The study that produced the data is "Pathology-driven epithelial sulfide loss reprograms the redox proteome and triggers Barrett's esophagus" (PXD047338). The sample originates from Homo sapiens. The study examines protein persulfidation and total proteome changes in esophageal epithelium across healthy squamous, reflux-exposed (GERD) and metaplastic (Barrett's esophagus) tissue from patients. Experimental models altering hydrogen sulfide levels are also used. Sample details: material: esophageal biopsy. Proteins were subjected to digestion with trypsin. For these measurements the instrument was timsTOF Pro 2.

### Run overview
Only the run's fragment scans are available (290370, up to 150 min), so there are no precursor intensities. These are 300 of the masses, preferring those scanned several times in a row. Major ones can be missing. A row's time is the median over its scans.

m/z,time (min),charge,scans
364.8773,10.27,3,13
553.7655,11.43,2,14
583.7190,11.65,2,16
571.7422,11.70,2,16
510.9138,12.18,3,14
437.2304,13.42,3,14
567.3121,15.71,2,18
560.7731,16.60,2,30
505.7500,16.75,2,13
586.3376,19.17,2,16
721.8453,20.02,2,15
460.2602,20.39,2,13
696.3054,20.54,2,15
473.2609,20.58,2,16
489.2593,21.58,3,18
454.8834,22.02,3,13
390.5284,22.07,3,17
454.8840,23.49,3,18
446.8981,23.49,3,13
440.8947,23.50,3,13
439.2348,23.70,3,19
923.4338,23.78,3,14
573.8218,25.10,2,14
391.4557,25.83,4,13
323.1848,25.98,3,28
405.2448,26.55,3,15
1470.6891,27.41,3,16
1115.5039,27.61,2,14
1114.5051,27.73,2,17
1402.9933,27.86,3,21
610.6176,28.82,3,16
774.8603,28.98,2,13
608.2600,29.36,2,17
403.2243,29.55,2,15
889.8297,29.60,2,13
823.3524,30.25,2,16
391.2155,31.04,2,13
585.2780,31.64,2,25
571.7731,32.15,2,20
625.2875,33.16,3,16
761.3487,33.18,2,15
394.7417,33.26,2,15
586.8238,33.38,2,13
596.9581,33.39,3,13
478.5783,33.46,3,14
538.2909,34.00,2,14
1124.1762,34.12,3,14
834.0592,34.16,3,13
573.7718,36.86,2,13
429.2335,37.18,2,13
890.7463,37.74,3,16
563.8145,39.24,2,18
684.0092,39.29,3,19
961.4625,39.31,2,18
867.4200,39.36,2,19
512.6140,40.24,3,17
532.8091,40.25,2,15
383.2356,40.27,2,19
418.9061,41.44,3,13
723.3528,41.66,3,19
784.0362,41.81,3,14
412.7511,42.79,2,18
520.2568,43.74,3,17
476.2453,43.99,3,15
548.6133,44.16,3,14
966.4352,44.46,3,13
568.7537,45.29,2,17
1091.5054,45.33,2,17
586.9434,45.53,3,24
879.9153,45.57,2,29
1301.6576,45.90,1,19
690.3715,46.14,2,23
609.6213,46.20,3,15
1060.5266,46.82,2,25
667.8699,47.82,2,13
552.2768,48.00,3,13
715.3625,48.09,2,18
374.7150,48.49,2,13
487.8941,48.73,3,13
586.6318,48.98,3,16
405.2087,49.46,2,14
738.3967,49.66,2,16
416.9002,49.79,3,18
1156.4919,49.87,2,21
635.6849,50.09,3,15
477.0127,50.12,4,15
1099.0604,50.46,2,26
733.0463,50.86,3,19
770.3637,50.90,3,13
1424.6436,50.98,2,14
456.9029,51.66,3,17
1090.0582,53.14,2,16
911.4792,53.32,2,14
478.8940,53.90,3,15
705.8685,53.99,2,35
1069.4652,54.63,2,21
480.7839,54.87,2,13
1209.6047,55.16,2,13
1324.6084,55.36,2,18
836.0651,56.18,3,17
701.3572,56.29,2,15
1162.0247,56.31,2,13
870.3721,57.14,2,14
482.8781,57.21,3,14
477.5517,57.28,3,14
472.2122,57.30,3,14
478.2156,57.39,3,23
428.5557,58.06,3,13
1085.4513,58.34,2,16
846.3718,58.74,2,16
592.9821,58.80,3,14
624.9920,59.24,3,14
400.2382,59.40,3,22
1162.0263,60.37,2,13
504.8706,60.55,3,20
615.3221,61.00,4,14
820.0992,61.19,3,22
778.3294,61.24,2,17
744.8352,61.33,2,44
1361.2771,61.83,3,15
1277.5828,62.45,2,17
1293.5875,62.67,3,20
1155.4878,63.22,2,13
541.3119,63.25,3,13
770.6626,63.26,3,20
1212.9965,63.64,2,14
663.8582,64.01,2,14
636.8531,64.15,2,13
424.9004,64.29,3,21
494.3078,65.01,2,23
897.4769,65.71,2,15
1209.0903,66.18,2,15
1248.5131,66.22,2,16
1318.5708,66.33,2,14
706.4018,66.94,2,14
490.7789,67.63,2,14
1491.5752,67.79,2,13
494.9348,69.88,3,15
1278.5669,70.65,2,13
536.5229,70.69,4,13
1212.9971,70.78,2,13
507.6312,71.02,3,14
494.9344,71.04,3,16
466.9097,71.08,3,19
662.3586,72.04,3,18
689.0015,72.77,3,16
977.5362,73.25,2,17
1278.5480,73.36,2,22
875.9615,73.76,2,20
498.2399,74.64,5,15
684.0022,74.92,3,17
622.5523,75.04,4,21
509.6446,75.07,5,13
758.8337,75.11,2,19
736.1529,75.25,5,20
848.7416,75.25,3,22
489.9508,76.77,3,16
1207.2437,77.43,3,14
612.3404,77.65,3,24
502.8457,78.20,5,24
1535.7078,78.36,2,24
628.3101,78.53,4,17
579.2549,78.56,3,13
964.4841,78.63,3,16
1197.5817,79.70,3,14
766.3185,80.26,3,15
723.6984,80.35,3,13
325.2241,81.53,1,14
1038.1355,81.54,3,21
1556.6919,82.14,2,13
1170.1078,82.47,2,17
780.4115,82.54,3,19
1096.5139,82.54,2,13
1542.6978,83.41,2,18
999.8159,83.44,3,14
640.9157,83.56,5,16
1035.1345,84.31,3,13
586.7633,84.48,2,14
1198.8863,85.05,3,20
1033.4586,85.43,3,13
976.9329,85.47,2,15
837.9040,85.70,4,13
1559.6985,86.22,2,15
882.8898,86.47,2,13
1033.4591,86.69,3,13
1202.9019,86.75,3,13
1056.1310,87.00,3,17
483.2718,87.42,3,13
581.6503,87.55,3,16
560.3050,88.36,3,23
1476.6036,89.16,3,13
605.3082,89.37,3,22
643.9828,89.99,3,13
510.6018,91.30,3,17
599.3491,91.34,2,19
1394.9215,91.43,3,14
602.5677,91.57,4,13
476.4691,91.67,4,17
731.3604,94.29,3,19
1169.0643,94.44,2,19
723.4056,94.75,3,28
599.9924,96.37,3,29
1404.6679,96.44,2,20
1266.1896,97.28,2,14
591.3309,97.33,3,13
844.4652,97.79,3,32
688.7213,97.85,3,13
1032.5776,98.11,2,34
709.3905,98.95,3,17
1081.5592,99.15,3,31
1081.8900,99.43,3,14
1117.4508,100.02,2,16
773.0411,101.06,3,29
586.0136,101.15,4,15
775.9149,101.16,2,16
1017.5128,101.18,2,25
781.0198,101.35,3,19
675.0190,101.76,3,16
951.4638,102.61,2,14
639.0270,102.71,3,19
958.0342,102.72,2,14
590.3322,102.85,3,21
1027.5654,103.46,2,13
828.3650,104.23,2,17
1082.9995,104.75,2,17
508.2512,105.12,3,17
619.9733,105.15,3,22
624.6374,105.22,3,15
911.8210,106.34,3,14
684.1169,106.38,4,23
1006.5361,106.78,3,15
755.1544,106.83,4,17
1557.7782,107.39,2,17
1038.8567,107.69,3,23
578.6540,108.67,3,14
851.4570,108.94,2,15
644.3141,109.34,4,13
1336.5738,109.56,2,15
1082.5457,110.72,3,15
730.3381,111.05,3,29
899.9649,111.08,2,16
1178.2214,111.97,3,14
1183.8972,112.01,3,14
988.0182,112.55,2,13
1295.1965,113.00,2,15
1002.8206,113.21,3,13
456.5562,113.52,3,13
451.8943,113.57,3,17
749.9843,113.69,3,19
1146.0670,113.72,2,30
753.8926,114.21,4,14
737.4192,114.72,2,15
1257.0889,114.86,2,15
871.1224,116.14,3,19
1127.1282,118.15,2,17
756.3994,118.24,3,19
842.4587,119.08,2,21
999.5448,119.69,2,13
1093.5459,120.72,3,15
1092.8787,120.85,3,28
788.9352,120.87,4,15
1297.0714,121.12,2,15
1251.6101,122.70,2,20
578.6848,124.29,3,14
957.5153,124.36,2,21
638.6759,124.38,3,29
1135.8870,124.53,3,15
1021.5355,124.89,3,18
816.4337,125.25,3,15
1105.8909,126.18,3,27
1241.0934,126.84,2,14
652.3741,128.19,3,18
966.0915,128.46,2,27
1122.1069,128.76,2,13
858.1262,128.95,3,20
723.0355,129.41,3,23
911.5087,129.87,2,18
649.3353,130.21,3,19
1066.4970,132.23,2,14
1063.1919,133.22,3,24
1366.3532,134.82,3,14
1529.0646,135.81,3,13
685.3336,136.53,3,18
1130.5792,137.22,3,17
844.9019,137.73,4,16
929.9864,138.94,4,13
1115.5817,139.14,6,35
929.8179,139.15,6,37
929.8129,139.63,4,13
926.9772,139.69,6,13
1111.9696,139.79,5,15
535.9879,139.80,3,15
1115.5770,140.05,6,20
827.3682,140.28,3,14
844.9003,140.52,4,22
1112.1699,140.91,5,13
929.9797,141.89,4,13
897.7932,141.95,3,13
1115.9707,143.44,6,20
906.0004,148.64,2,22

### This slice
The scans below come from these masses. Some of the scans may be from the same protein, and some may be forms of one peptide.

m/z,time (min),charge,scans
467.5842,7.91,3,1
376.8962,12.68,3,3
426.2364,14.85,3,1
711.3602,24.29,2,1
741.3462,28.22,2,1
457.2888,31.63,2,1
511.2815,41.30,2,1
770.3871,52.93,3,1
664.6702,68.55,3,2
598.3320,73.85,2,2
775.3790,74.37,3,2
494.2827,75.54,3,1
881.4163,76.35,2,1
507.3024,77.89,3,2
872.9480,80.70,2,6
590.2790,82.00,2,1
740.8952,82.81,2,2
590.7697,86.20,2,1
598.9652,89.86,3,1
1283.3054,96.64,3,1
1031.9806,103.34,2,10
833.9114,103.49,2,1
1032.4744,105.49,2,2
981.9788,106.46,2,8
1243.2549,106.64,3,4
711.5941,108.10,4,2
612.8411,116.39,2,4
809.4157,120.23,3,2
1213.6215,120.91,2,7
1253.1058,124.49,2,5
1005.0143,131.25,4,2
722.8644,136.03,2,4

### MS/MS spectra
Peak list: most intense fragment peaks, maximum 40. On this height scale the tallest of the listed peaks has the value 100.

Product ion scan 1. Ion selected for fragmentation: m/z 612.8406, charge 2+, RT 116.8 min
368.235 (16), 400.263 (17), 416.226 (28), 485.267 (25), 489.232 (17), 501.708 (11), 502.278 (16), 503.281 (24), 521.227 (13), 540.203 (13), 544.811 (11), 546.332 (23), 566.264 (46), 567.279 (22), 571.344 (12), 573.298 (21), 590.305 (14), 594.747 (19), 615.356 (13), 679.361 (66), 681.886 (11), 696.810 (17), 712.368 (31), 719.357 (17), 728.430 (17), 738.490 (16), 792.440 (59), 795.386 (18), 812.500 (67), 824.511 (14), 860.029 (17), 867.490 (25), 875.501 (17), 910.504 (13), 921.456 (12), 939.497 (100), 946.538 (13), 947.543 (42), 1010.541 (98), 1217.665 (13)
Leading candidate: TIAFLLPM(ox)FR (doubtful, 35%)
Source protein: Probable ATP-dependent RNA helicase DDX46 (DDX46, Q7L014), if the peptide is right
Peak assignments:
m/z 502.278: y4-CH4SO
m/z 546.332: b5
m/z 615.356: y5-CH4SO
m/z 679.361: y5
m/z 792.440: y6
m/z 939.497: y7
m/z 1010.541: y8

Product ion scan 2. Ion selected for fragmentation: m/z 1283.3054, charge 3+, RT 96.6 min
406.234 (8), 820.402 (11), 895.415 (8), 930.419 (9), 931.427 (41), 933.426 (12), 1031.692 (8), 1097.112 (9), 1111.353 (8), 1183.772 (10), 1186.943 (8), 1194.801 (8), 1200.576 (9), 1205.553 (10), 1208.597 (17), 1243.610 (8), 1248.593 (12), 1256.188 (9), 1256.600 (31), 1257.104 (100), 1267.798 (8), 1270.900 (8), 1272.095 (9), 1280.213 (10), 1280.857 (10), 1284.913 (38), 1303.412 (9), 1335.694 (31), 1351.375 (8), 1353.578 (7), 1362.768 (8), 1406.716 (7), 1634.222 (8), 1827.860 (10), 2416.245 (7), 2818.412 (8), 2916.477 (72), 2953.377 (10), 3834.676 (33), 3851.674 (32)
Leading candidate: ALDEVTSSQPPPLPPPPPPAQETQEPSPILDSEETR with an M+1 precursor (tentative, 50%)
Source protein: Drebrin (DBN1, Q16643), if the peptide is right
Peak assignments:
m/z 931.427: b9
m/z 1205.553: b12-NH3
m/z 1243.610: y11
m/z 1256.600: y23 2+
m/z 1257.104: y23 2+ isotope
m/z 1335.694: b13
m/z 2916.477: y27

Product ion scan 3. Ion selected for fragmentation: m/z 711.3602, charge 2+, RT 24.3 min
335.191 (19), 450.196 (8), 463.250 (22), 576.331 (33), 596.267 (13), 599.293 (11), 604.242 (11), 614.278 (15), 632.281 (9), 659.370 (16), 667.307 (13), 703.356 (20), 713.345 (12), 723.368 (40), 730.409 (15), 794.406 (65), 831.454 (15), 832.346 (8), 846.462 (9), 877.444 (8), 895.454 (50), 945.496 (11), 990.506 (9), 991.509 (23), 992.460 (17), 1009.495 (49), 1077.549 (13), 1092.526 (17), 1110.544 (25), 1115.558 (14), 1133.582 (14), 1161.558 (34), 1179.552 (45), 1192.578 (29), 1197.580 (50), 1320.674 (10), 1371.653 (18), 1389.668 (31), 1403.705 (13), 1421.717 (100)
Leading candidate: TKDSGSISLQETR (fairly confident, 90%)
Source protein: STE20-like serine/threonine-protein kinase (SLK, Q9H2G2)
Peak assignments:
m/z 846.462: y7
m/z 990.506: y9
m/z 1077.549: y10
m/z 1192.578: y11
m/z 1320.674: y12
m/z 1421.717: precursor

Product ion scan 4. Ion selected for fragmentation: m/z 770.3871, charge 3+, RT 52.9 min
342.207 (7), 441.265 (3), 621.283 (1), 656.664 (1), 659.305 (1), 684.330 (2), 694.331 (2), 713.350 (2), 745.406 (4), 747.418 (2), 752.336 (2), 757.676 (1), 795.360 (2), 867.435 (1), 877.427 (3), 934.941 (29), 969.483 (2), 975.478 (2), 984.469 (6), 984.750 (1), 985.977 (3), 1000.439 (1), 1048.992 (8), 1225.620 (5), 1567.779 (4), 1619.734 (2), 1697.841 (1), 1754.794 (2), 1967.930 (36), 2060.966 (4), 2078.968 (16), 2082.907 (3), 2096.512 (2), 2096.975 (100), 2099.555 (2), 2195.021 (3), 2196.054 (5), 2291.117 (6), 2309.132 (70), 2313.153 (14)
Leading candidate: LVEDLIQESMAKGDFDNLSGK (tentative, 60%)
Source protein: DnaJ homolog subfamily C member 28 (DNAJC28, Q9NX36), if the peptide is right
Peak assignments:
m/z 984.469: y18 2+
m/z 1048.992: y19 2+
m/z 1967.930: y18
m/z 2078.968: y19-H2O
m/z 2096.975: y19
m/z 2196.054: y20
m/z 2309.132: precursor

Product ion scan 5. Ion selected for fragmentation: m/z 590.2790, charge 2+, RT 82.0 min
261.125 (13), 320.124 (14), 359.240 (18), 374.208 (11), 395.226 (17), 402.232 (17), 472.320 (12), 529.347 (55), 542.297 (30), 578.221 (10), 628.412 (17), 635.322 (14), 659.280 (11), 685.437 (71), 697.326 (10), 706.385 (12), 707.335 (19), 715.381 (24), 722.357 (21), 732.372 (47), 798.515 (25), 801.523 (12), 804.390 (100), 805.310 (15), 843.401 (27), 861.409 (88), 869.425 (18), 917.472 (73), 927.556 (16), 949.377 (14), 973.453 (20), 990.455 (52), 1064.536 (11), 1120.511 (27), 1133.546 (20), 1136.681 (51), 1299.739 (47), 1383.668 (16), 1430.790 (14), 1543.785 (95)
Leading candidate: YFFSFAANGR (fairly confident, 90%)
Source protein: Calcium-activated chloride channel regulator 2 (CLCA2, Q9UQC9)
Peak assignments:
m/z 635.322: y6
m/z 722.357: y7
m/z 869.425: y8

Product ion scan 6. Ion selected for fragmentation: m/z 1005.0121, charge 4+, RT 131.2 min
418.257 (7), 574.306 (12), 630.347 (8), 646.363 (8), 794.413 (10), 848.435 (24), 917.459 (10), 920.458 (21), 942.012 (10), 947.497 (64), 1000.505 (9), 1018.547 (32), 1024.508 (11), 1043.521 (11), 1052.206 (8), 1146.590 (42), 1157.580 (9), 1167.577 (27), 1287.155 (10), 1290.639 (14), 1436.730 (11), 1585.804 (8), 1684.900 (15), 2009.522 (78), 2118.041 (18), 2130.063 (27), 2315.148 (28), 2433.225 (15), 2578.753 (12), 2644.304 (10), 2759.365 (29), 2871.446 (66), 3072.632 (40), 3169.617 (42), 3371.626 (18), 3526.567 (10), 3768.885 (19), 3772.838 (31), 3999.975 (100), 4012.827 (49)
Leading candidate: SEEIKDTILQTVDLVSQETGEKEANIQAVDSEVGLTK (fairly confident, 90%)
Source protein: STE20-like serine/threonine-protein kinase (SLK, Q9H2G2)
Peak assignments:
m/z 630.347: y12 2+
m/z 848.435: y8
m/z 920.458: y26 3+
m/z 947.497: y9
m/z 1000.505: b27 3+
m/z 1018.547: y10
m/z 1146.590: y11
m/z 1167.577: b32 3+
m/z 1287.155: b23 2+
m/z 1585.804: b14
m/z 1684.900: b15
m/z 2118.041: y20
m/z 2130.063: b19
m/z 2315.148: y22-H2O
m/z 2644.304: b24
m/z 2759.365: y26
m/z 2871.446: b26
m/z 3169.617: b29
m/z 3371.626: b31

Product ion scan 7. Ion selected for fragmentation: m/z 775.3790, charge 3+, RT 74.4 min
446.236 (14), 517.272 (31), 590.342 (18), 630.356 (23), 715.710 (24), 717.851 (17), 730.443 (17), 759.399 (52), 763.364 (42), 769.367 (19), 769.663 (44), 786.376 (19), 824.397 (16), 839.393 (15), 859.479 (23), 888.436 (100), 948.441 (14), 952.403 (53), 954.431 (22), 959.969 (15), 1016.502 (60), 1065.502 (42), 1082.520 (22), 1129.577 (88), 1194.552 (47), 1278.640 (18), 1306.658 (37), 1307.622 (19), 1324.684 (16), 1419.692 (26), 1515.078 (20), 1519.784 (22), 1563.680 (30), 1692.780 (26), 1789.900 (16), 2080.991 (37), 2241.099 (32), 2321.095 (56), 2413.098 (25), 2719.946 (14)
Leading candidate: unknown

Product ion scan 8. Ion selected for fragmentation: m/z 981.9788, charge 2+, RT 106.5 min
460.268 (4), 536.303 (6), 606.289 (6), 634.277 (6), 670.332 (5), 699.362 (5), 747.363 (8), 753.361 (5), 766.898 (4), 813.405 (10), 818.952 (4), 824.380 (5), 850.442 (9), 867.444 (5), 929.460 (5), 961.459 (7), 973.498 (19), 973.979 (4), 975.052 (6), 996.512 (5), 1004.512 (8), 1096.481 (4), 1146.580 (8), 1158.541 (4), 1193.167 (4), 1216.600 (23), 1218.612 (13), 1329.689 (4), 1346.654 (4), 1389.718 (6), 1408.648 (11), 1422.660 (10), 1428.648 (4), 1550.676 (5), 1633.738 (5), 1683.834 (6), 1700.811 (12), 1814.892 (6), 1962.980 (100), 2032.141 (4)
Leading candidate: YVQGDAIGYEGFQQFLK (fairly confident, 90%)
Source protein: Diacylglycerol kinase alpha (DGKA, P23743)
Peak assignments:
m/z 606.289: a6
m/z 634.277: b6
m/z 747.363: b7
m/z 850.442: y7-NH3
m/z 996.512: y8
m/z 1096.481: b10
m/z 1216.600: y10
m/z 1329.689: y11
m/z 1428.648: b13
m/z 1683.834: y15-NH3
m/z 1700.811: y15
Likely co-fragmented peptide: IAQDLEM(ox)YGINYFEIK, 2+, precursor 981.98. Ions: y4 536.303, y6 813.405, y9 1146.580, y11 1422.660

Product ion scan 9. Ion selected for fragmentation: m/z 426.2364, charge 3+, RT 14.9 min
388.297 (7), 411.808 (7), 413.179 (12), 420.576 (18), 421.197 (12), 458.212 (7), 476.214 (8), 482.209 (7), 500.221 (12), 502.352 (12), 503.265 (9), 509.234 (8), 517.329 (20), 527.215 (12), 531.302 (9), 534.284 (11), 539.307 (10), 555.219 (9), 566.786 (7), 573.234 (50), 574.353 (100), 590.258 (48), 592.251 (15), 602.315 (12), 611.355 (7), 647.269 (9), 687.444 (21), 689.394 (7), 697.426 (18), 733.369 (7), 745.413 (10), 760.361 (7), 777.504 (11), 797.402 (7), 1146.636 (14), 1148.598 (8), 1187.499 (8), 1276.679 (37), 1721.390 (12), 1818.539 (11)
Leading candidate: KAM(ox)ENIGELKK (confident, 99%)
Source protein: Probable ATP-dependent RNA helicase DDX46 (DDX46, Q7L014)
Peak assignments:
m/z 388.297: y3
m/z 458.212: b4-H2O
m/z 476.214: b4
m/z 517.329: y4
m/z 573.234: b5-NH3
m/z 574.353: y5
m/z 590.258: b5
m/z 687.444: y6
m/z 760.361: b7
m/z 1148.598: y10
m/z 1276.679: precursor

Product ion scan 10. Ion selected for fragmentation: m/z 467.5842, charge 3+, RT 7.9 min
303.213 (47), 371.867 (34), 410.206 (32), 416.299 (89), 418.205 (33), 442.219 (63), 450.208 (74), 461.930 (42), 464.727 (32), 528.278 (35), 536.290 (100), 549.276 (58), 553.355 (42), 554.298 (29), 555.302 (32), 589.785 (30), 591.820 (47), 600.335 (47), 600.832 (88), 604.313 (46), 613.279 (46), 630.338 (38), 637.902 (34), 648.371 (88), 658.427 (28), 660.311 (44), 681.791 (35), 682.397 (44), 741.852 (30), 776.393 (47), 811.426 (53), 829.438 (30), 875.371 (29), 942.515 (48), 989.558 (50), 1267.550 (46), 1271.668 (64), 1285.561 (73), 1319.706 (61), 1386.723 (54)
Leading candidate: SNKEIM(ox)EHIRK (confident, 99%)
Source protein: Small ribosomal subunit protein mS25 (MRPS25, P82663)
Peak assignments:
m/z 303.213: y2
m/z 416.299: y3
m/z 536.290: y8 2+
m/z 553.355: y4
m/z 554.298: b5-H2O
m/z 591.820: y9-NH3 2+
m/z 600.335: y9 2+
m/z 682.397: y5
m/z 811.426: y6-H2O
m/z 829.438: y6
m/z 942.515: y7

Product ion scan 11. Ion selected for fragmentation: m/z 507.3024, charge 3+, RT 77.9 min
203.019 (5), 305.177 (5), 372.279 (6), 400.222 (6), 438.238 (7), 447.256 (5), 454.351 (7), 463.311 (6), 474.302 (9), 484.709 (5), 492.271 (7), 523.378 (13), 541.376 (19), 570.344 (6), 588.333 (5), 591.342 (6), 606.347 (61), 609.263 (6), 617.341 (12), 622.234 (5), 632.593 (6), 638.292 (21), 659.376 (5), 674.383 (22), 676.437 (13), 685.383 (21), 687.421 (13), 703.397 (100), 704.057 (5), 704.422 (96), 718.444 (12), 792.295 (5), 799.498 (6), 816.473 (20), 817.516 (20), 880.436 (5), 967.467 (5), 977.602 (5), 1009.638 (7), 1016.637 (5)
Leading candidate: KLLVSYLPTTVSAK (fairly confident, 90%)
Source protein: Calcium-activated chloride channel regulator 2 (CLCA2, Q9UQC9)
Peak assignments:
m/z 305.177: y3
m/z 541.376: b5
m/z 588.333: y6-H2O
m/z 606.347: y6
m/z 676.437: a6
m/z 685.383: y7-H2O
m/z 687.421: b6-NH3
m/z 703.397: y7
m/z 704.422: b6
m/z 799.498: b7-H2O
m/z 816.473: y8
m/z 817.516: b7

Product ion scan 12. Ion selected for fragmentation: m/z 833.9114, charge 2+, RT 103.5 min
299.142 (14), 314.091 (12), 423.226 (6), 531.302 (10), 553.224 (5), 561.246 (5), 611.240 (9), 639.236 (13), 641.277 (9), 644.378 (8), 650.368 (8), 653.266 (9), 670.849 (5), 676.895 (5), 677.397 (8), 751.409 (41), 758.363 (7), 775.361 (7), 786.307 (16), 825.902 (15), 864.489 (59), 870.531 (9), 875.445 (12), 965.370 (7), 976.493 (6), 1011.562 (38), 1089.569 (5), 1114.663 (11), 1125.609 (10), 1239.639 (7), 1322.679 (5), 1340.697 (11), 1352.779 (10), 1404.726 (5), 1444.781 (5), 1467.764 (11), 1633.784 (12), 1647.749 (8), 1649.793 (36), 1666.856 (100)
Leading candidate: YYTNNFITNLTFR (confident, 99%)
Source protein: Calcium-activated chloride channel regulator 2 (CLCA2, Q9UQC9)
Peak assignments:
m/z 299.142: a2
m/z 639.236: b5-NH3
m/z 650.368: y5
m/z 670.849: y11 2+
m/z 751.409: y6
m/z 786.307: b6-NH3
m/z 864.489: y7
m/z 1011.562: y8
m/z 1125.609: y9
m/z 1239.639: y10
m/z 1322.679: y11-H2O
m/z 1340.697: y11

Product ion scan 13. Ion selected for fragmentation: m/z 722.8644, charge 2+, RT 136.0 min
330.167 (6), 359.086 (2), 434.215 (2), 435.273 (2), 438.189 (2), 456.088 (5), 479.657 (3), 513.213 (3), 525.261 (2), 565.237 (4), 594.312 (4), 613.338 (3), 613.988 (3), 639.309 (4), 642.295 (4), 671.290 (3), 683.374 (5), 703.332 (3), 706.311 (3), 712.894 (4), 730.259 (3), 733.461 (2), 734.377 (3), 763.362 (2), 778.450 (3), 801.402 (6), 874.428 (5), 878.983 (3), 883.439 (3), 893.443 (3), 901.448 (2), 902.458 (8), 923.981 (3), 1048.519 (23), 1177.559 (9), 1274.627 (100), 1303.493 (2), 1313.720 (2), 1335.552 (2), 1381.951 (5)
Leading candidate: GIPEFW(diox)FTIFR (fairly confident, 90%)
Source protein: Nucleosome assembly protein 1-like 4 (NAP1L4, Q99733)
Peak assignments:
m/z 435.273: y3
m/z 513.213: internal-FW(diox)F
m/z 683.374: y5
m/z 883.439: y6-H2O
m/z 901.448: y6
m/z 1048.519: y7
m/z 1177.559: y8
m/z 1274.627: y9

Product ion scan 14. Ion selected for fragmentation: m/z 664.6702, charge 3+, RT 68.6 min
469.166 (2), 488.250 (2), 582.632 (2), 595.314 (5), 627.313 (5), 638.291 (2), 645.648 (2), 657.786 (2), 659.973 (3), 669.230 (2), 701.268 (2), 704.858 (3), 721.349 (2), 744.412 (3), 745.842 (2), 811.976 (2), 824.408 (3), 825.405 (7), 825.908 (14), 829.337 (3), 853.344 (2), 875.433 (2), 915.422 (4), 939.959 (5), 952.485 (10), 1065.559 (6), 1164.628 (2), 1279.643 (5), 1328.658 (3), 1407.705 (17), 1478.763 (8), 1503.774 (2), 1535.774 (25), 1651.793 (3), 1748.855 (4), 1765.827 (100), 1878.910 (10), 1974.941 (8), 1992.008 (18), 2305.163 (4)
Leading candidate: LLDDGAGADVIKNDGIYSR (confident, 99%)
Source protein: Calcium-activated chloride channel regulator 2 (CLCA2, Q9UQC9)
Peak assignments:
m/z 595.314: y5
m/z 825.908: y16 2+
m/z 939.959: y18 2+
m/z 952.485: y8
m/z 1065.559: y9
m/z 1164.628: y10
m/z 1279.643: y11
m/z 1407.705: y13
m/z 1478.763: y14
m/z 1535.774: y15
m/z 1765.827: y17
m/z 1878.910: y18

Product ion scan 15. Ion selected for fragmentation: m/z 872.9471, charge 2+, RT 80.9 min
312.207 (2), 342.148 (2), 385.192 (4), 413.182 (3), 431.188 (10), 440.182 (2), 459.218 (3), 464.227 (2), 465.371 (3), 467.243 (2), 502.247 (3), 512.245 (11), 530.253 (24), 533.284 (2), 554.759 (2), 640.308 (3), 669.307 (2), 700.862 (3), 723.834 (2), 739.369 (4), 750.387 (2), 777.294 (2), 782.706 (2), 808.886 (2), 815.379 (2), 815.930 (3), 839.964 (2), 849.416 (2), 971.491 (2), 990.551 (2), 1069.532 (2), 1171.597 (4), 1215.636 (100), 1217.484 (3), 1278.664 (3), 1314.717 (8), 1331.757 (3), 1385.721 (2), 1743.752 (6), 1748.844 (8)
Leading candidate: ASNSAVPPATVEAFVER (fairly confident, 90%)
Source protein: Calcium-activated chloride channel regulator 2 (CLCA2, Q9UQC9)
Peak assignments:
m/z 413.182: b5-H2O
m/z 431.188: b5
m/z 467.243: y8-NH3 2+
m/z 512.245: b6-H2O
m/z 530.253: b6
m/z 750.387: y6
m/z 1215.636: y11
m/z 1314.717: y12
m/z 1385.721: y13

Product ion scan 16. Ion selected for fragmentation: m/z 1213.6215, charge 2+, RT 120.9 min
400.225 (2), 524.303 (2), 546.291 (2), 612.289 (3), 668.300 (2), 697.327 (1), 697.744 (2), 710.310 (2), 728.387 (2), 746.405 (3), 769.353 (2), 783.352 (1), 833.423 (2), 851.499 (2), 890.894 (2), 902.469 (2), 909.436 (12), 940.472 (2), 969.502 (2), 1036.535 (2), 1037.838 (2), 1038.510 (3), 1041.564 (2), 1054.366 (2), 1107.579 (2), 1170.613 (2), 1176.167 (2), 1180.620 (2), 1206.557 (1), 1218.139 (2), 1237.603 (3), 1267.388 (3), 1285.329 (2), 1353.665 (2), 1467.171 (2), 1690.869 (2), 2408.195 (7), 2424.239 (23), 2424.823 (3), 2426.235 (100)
Leading candidate: LLDFGSLSNLQVTQPTVGM(ox)NFK with an M+1 precursor (doubtful, 35%); else LLDFGSLSNLQVTQ(deam)PTVGM(ox)NFK (doubtful, 15%); else LLDFGSLSNLQVTQPTVGM(ox)N(deam)FK (doubtful, 5%)
Source protein: Small ribosomal subunit protein eS17 (RPS17, P08708), if the peptide is right
Peak assignments (first sequence):
m/z 546.291: b5
m/z 612.289: y5
m/z 728.387: b7-H2O
m/z 746.405: b7
m/z 833.423: b8
m/z 909.436: y8
m/z 940.472: y17 2+
m/z 1170.613: b11-H2O
m/z 1237.603: y11

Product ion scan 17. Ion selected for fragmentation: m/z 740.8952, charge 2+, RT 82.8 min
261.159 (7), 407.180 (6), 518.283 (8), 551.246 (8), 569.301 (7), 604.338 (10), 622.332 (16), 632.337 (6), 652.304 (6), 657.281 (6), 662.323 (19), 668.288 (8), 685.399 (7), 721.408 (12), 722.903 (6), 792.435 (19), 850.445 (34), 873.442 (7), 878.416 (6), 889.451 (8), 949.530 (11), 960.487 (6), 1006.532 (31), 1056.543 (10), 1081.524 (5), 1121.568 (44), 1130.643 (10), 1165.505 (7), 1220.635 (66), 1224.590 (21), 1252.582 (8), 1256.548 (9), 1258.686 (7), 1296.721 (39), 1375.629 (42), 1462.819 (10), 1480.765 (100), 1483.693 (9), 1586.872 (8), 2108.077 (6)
Leading candidate: FIVDGVEVSVTTSK (confident, 99%)
Source protein: STE20-like serine/threonine-protein kinase (SLK, Q9H2G2)
Peak assignments:
m/z 261.159: b2
m/z 518.283: y5-NH3
m/z 604.338: y6-H2O
m/z 622.332: y6
m/z 721.408: y7
m/z 850.445: y8
m/z 949.530: y9
m/z 1006.532: y10
m/z 1121.568: y11
m/z 1220.635: y12

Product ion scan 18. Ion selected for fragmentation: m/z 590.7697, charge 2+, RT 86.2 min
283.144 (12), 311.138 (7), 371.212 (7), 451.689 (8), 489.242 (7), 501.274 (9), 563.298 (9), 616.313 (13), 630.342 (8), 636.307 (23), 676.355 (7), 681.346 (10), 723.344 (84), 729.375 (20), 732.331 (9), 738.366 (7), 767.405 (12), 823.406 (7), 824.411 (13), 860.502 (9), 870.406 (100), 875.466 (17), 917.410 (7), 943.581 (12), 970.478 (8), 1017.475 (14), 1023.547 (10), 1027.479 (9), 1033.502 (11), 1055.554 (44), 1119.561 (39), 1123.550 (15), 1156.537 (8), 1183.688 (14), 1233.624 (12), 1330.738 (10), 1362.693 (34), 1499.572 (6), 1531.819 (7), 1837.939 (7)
Relative to scan 5, this peptide measures about 0.98 Da heavier. Shifted by that mass: that scan's y6 to 636.307, y7 to 723.344, y8 to 870.406.
Leading candidate: YFFSFAAN(deam)GR (fairly confident, 85%)
Source protein: Calcium-activated chloride channel regulator 2 (CLCA2, Q9UQC9)
Peak assignments:
m/z 283.144: a2
m/z 311.138: b2
m/z 489.242: y5
m/z 636.307: y6
m/z 723.344: y7
m/z 870.406: y8
m/z 1017.475: y9

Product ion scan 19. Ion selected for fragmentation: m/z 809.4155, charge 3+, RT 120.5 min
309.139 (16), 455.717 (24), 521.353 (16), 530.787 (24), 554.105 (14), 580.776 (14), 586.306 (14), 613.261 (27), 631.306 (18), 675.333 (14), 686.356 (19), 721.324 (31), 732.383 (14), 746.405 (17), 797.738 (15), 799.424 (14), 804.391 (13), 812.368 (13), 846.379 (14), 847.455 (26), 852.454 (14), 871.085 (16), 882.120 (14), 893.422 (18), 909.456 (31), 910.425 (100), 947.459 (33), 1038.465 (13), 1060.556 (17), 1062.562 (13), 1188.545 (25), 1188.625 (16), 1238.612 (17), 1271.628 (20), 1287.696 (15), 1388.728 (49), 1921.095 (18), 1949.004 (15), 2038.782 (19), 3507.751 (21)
Leading candidate: LLDFGSLSNLQVTQPTVGM(ox)N(deam)FK (leaning, 65%)
Source protein: Small ribosomal subunit protein eS17 (RPS17, P08708), if the peptide is right
Peak assignments:
m/z 455.717: y8 2+
m/z 613.261: y5
m/z 675.333: y12-NH3 2+
m/z 746.405: b7
m/z 910.425: y8
m/z 947.459: b9
m/z 1038.465: y9
m/z 1060.556: b10
m/z 1188.625: b11
m/z 1238.612: y11
m/z 1287.696: b12
m/z 1388.728: b13

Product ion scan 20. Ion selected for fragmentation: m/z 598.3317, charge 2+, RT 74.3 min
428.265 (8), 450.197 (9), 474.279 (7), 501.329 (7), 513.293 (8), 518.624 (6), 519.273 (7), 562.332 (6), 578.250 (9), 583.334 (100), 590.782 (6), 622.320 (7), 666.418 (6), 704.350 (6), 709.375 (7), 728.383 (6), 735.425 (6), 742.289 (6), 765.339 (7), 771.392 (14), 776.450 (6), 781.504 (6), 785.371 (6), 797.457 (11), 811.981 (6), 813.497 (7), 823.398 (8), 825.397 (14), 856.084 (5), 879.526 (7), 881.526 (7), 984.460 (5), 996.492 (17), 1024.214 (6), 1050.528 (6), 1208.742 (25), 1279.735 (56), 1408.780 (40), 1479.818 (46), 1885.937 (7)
Leading candidate: no confident match

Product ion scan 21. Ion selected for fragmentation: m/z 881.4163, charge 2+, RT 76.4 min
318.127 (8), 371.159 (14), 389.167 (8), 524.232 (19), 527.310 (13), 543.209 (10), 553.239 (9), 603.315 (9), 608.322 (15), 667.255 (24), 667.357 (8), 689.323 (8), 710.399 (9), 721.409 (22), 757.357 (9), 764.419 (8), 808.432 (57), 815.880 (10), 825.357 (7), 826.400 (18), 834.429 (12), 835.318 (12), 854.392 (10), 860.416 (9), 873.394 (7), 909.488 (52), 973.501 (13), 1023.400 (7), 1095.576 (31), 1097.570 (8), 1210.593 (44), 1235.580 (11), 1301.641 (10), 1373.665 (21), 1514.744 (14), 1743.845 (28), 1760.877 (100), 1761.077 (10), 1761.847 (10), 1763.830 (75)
Leading candidate: TESAYDWTSLSSSSIK (confident, 99%)
Source protein: Ras-associated and pleckstrin homology domains-containing protein 1 (RAPH1, Q70E73)
Peak assignments:
m/z 318.127: b3
m/z 371.159: b4-H2O
m/z 389.167: b4
m/z 608.322: y6
m/z 667.255: b6
m/z 721.409: y7
m/z 757.357: y14-H2O 2+
m/z 808.432: y8
m/z 835.318: b7-H2O
m/z 909.488: y9
m/z 1023.400: b9-H2O
m/z 1095.576: y10
m/z 1210.593: y11
m/z 1373.665: y12

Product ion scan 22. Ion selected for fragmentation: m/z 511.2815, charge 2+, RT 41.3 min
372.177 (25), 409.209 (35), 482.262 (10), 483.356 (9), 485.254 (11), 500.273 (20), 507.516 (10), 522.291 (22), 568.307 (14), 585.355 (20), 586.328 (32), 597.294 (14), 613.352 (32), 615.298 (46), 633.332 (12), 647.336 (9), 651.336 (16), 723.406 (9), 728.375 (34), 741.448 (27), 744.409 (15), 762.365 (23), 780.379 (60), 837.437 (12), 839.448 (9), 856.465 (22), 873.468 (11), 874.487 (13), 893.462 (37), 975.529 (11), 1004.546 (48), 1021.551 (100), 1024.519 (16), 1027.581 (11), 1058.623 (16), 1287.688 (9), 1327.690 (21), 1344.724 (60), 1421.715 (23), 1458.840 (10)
Leading candidate: IKEEDFLK (fairly confident, 95%)
Source protein: tRNA pseudouridine synthase Pus10 (PUS10, Q3MIT2)
Peak assignments:
m/z 482.262: b4-H2O
m/z 500.273: b4
m/z 522.291: y4
m/z 597.294: b5-H2O
m/z 615.298: b5
m/z 633.332: y5-H2O
m/z 651.336: y5
m/z 762.365: b6
m/z 780.379: y6
m/z 1021.551: precursor

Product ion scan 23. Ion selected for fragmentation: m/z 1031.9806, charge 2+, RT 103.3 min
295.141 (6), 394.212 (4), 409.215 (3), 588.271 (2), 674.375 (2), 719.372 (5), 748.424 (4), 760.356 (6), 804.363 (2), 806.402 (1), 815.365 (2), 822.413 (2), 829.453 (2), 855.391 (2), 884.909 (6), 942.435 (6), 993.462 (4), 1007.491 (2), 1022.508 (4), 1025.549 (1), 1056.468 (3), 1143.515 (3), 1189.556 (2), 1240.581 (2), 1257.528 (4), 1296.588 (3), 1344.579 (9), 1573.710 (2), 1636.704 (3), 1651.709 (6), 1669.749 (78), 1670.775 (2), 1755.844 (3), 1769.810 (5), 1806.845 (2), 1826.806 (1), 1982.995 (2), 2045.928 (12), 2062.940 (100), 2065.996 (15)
Leading candidate: FFVPDISNSNSM(ox)IDAFSR (confident, 99%)
Source protein: Calcium-activated chloride channel regulator 2 (CLCA2, Q9UQC9)
Peak assignments:
m/z 295.141: b2
m/z 394.212: b3
m/z 409.215: y3
m/z 588.271: b5-H2O
m/z 719.372: b6
m/z 806.402: b7
m/z 855.391: y7
m/z 884.909: y16 2+
m/z 942.435: y8
m/z 1007.491: b9
m/z 1056.468: y9
m/z 1143.515: y10
m/z 1257.528: y11
m/z 1344.579: y12
m/z 1636.704: b15-H2O
m/z 1651.709: y15-H2O
m/z 1669.749: y15
m/z 2062.940: precursor

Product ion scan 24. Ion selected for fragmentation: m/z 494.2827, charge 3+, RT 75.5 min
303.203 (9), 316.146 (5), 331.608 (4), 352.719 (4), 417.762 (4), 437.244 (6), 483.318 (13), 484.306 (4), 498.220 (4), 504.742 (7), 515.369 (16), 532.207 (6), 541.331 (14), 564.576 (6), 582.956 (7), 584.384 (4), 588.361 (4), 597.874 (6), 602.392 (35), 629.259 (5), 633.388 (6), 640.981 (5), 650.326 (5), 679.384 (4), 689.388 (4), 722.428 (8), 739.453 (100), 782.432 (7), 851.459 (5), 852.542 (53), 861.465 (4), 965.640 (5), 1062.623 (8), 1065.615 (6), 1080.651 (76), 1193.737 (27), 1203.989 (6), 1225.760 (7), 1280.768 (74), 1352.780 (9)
Leading candidate: EASIDILHSIVKR (confident, 99%)
Source protein: 26S proteasome non-ATPase regulatory subunit 11 (PSMD11, O00231)
Peak assignments:
m/z 417.762: y7-H2O 2+
m/z 483.318: y8 2+
m/z 498.220: b5-H2O
m/z 515.369: y4
m/z 584.384: y5-H2O
m/z 588.361: y10-H2O 2+
m/z 602.392: y5
m/z 722.428: y6-NH3
m/z 739.453: y6
m/z 852.542: y7
m/z 965.640: y8
m/z 1062.623: y9-H2O
m/z 1080.651: y9
m/z 1193.737: y10
m/z 1280.768: y11

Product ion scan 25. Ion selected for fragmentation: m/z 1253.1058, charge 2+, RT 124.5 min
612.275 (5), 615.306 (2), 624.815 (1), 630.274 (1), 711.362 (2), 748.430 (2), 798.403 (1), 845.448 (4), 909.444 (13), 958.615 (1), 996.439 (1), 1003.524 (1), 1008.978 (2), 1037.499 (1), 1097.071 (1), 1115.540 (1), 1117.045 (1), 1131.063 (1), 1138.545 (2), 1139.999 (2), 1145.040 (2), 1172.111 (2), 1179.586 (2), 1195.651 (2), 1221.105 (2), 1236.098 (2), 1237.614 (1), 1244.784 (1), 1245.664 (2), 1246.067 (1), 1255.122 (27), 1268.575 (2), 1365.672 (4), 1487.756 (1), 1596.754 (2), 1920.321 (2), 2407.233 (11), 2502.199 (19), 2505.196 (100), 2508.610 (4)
Leading candidate: LLDFGS(ph)LSNLQVTQPTVGM(ox)NFK (tentative, 55%); else LLDFGSLS(ph)NLQVTQPTVGM(ox)NFK (doubtful, 30%)
Too few site-determining ions to place the modification firmly.
Source protein: Small ribosomal subunit protein eS17 (RPS17, P08708)
Peak assignments (first sequence):
m/z 612.275: y5
m/z 615.306: b6-H3PO4
m/z 845.448: y8-CH4SO
m/z 909.444: y8
m/z 1008.978: y18 2+
m/z 1037.499: y9
m/z 1138.545: y10
m/z 1221.105: precursor-CH4SO 2+
m/z 1237.614: y11
m/z 1268.575: b11
m/z 1365.672: y12
m/z 1596.754: b14
m/z 2505.196: precursor

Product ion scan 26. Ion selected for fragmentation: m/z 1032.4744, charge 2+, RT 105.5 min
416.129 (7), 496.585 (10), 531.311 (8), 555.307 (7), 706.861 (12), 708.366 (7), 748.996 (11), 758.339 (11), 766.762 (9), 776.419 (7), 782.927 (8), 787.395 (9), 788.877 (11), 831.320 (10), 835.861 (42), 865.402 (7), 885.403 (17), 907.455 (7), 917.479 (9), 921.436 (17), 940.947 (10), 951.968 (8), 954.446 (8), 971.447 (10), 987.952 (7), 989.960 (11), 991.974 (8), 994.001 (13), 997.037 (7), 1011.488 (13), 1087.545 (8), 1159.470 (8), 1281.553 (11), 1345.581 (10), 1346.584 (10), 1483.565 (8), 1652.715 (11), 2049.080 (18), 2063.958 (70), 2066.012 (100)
Leading candidate: FFVPDISN(deam)SNSM(ox)IDAFSR (leaning, 75%)
Source protein: Calcium-activated chloride channel regulator 2 (CLCA2, Q9UQC9), if the peptide is right
Peak assignments:
m/z 708.366: y6
m/z 835.861: y15 2+
m/z 885.403: y16 2+
m/z 921.436: b8
m/z 1345.581: y12
m/z 1346.584: y12 isotope
m/z 1652.715: y15-H2O

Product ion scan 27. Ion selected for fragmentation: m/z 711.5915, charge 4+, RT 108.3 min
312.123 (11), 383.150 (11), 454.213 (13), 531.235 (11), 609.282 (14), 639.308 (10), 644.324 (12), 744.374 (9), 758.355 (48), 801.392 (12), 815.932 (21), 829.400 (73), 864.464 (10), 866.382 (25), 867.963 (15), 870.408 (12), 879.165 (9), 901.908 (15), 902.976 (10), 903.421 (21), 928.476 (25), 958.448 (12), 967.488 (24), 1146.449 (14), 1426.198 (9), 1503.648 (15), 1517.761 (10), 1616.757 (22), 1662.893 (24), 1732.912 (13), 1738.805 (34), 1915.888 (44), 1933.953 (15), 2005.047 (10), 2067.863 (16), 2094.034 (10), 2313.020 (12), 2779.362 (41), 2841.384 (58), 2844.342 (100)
Leading candidate: HM(ox)VFLGGAVLADIMKDKDNFWM(diox)TR (doubtful, 15%); else HM(ox)VFLGGAVLADIMKDKDNFW(diox)MTR (doubtful, 15%); else HM(ox)VFLGGAVLADIM(diox)KDKDNFWMTR (doubtful, 5%)
Too few site-determining ions to place the modification firmly.
Source protein: Actin-related protein 2 (ACTR2, P61160), if the peptide is right
Peak assignments (first sequence):
m/z 531.235: b4
m/z 639.308: y15 3+
m/z 644.324: b5
m/z 758.355: b7
m/z 829.400: b8
m/z 864.464: b9-CH4SO
m/z 866.382: y13 2+
m/z 901.908: y14 2+
m/z 928.476: b9
m/z 958.448: y15 2+
m/z 1503.648: y11
m/z 1616.757: y12
m/z 1915.888: y15

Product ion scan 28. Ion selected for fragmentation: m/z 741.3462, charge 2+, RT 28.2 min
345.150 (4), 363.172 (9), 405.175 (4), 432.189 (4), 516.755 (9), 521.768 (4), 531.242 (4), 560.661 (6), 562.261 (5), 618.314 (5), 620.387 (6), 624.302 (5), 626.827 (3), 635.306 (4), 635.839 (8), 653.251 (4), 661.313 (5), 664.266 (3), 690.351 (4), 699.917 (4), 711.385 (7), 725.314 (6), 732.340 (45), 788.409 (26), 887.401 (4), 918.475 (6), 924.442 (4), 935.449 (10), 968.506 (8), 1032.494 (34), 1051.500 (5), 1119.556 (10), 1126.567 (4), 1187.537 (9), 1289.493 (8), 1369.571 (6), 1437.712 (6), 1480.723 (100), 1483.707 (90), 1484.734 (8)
Leading candidate: QYASPM(ox)PTQTDVK (fairly confident, 90%)
Source protein: EH domain-binding protein 1 (EHBP1, Q8NDI1)
Peak assignments:
m/z 345.150: b3-H2O
m/z 363.172: b3
m/z 432.189: b4-H2O
m/z 516.755: y9 2+
m/z 732.340: precursor-H2O 2+
m/z 788.409: y7
m/z 935.449: y8
m/z 968.506: y9-CH4SO
m/z 1032.494: y9
m/z 1119.556: y10
m/z 1126.567: y11-CH4SO

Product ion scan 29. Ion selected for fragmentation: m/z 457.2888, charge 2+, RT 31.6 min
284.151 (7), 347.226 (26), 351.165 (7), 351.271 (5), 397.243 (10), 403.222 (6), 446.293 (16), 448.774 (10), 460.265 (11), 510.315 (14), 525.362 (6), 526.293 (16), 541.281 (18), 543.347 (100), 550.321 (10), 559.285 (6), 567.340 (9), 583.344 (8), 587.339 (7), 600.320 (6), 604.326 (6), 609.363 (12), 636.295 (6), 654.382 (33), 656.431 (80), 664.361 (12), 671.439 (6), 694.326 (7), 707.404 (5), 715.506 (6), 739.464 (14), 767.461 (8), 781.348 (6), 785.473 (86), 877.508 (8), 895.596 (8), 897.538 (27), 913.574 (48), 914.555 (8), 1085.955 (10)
Leading candidate: KEIPVSIK (confident, 99%)
Source protein: STE20-like serine/threonine-protein kinase (SLK, Q9H2G2)
Peak assignments:
m/z 347.226: y3
m/z 397.243: internal-IPVS
m/z 446.293: y4
m/z 448.774: precursor-NH3 2+
m/z 543.347: y5
m/z 550.321: b5-NH3
m/z 567.340: b5
m/z 654.382: b6
m/z 656.431: y6
m/z 739.464: a7
m/z 767.461: b7
m/z 785.473: y7

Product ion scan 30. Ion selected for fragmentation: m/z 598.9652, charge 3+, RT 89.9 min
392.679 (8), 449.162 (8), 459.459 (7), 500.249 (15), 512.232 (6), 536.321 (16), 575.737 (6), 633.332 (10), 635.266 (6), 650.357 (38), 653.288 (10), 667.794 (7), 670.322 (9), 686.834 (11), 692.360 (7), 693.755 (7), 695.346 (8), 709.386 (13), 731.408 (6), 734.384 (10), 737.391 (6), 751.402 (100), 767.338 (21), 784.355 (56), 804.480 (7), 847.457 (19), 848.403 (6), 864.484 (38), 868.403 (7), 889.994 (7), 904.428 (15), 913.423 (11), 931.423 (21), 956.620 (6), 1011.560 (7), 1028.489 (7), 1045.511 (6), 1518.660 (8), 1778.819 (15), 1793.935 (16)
Against scan 12, the neutral mass is about 128.07 Da heavier. Recurring here: that scan's y5, y6, y7 and y8.
Leading candidate: KYYTNNFITNLTFR (fairly confident, 90%)
Source protein: Calcium-activated chloride channel regulator 2 (CLCA2, Q9UQC9)
Peak assignments:
m/z 392.679: b6 2+
m/z 536.321: y4
m/z 633.332: y5-NH3
m/z 650.357: y5
m/z 653.288: b5-NH3
m/z 670.322: b5
m/z 686.834: b11 2+
m/z 734.384: y6-NH3
m/z 751.402: y6
m/z 767.338: b6-NH3
m/z 784.355: b6
m/z 847.457: y7-NH3
m/z 864.484: y7
m/z 913.423: b7-H2O
m/z 931.423: b7
m/z 1011.560: y8

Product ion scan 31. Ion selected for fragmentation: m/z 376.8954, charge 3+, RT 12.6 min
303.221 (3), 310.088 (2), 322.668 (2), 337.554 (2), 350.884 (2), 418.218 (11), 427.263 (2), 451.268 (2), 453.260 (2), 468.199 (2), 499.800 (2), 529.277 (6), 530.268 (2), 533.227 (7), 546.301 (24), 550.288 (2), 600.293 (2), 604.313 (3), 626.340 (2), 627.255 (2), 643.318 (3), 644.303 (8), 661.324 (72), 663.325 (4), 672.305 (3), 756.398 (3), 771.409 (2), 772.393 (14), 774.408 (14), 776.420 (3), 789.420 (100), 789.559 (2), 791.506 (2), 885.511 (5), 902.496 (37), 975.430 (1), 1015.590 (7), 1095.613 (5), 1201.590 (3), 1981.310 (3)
Leading candidate: LLKLDVNASR (confident, 99%)
Source protein: RNA polymerase I-specific transcription initiation factor RRN3 (RRN3, Q9NYV6) (or a close relative)
Peak assignments:
m/z 529.277: y5-NH3
m/z 546.301: y5
m/z 643.318: y6-H2O
m/z 644.303: y6-NH3
m/z 661.324: y6
m/z 756.398: y7-H2O
m/z 774.408: y7
m/z 902.496: y8
m/z 1015.590: y9

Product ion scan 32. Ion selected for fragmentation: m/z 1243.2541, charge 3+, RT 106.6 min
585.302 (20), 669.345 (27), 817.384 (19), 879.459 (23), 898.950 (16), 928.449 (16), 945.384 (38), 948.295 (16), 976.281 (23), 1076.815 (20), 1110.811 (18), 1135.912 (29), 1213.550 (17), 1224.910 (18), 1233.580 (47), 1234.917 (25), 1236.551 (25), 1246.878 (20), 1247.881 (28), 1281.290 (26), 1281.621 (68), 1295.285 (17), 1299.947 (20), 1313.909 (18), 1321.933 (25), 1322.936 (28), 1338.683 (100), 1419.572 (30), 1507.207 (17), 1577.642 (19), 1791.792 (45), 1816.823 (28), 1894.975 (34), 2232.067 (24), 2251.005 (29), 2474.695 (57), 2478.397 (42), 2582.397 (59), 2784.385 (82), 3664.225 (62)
Leading candidate: unassigned

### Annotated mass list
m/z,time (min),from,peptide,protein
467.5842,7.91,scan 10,SNKEIM(ox)EHIRK,MRPS25
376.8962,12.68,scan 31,LLKLDVNASR,RRN3 (or a close relative)
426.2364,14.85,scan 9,KAM(ox)ENIGELKK,DDX46
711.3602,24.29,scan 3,TKDSGSISLQETR,SLK
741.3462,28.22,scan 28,QYASPM(ox)PTQTDVK,EHBP1
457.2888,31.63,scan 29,KEIPVSIK,SLK
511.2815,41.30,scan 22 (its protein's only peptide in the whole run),IKEEDFLK,PUS10 (rests on one peptide)
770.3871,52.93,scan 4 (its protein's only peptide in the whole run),LVEDLIQESMAKGDFDNLSGK (uncertain),"DNAJC28, if the peptide is right (rests on one peptide)"
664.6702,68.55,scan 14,LLDDGAGADVIKNDGIYSR,CLCA2
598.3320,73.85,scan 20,not assigned,-
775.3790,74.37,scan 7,not assigned,-
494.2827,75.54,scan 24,EASIDILHSIVKR,PSMD11
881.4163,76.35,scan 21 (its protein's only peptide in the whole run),TESAYDWTSLSSSSIK,RAPH1 (rests on one peptide)
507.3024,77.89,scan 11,KLLVSYLPTTVSAK,CLCA2
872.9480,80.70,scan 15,ASNSAVPPATVEAFVER,CLCA2
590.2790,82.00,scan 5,YFFSFAANGR,CLCA2
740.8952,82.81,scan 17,FIVDGVEVSVTTSK,SLK
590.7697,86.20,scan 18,YFFSFAAN(deam)GR,CLCA2
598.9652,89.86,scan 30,KYYTNNFITNLTFR,CLCA2
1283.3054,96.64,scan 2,ALDEVTSSQPPPLPPPPPPAQETQEPSPILDSEETR with an M+1 precursor (only a guess),"DBN1, if the peptide is right"
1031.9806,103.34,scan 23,FFVPDISNSNSM(ox)IDAFSR,CLCA2
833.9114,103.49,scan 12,YYTNNFITNLTFR,CLCA2
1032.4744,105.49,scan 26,FFVPDISN(deam)SNSM(ox)IDAFSR (uncertain),"CLCA2, if the peptide is right"
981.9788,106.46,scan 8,YVQGDAIGYEGFQQFLK,DGKA
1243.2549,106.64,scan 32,not assigned,-
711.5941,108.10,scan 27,HM(ox)VFLGGAVLADIMKDKDNFWM(diox)TR (only a guess),"ACTR2, if the peptide is right"
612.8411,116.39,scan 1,TIAFLLPM(ox)FR (only a guess),"DDX46, if the peptide is right"
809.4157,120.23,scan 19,LLDFGSLSNLQVTQPTVGM(ox)N(deam)FK (uncertain),"RPS17, if the peptide is right"
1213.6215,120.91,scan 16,LLDFGSLSNLQVTQPTVGM(ox)NFK with an M+1 precursor (only a guess),"RPS17, if the peptide is right"
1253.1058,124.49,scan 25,LLDFGS(ph)LSNLQVTQPTVGM(ox)NFK (site uncertain),RPS17
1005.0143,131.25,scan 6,SEEIKDTILQTVDLVSQETGEKEANIQAVDSEVGLTK,SLK
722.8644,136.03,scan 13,GIPEFW(diox)FTIFR,NAP1L4

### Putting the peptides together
- Scans 3, 6, 17 and 29: 4 peptides of STE20-like serine/threonine-protein kinase (SLK, Q9H2G2). These scans cover residues 488-524, 684-691, 774-786 and 798-811 of its 1235 residues.
- Scans 5, 11, 12, 14, 15, 18, 23 and 30: 7 peptides of Calcium-activated chloride channel regulator 2 (CLCA2, Q9UQC9). These scans cover residues 374-387, 465-482, 547-560, 597-613 and 656-684 of its 943 residues. Scan 26 may belong here too.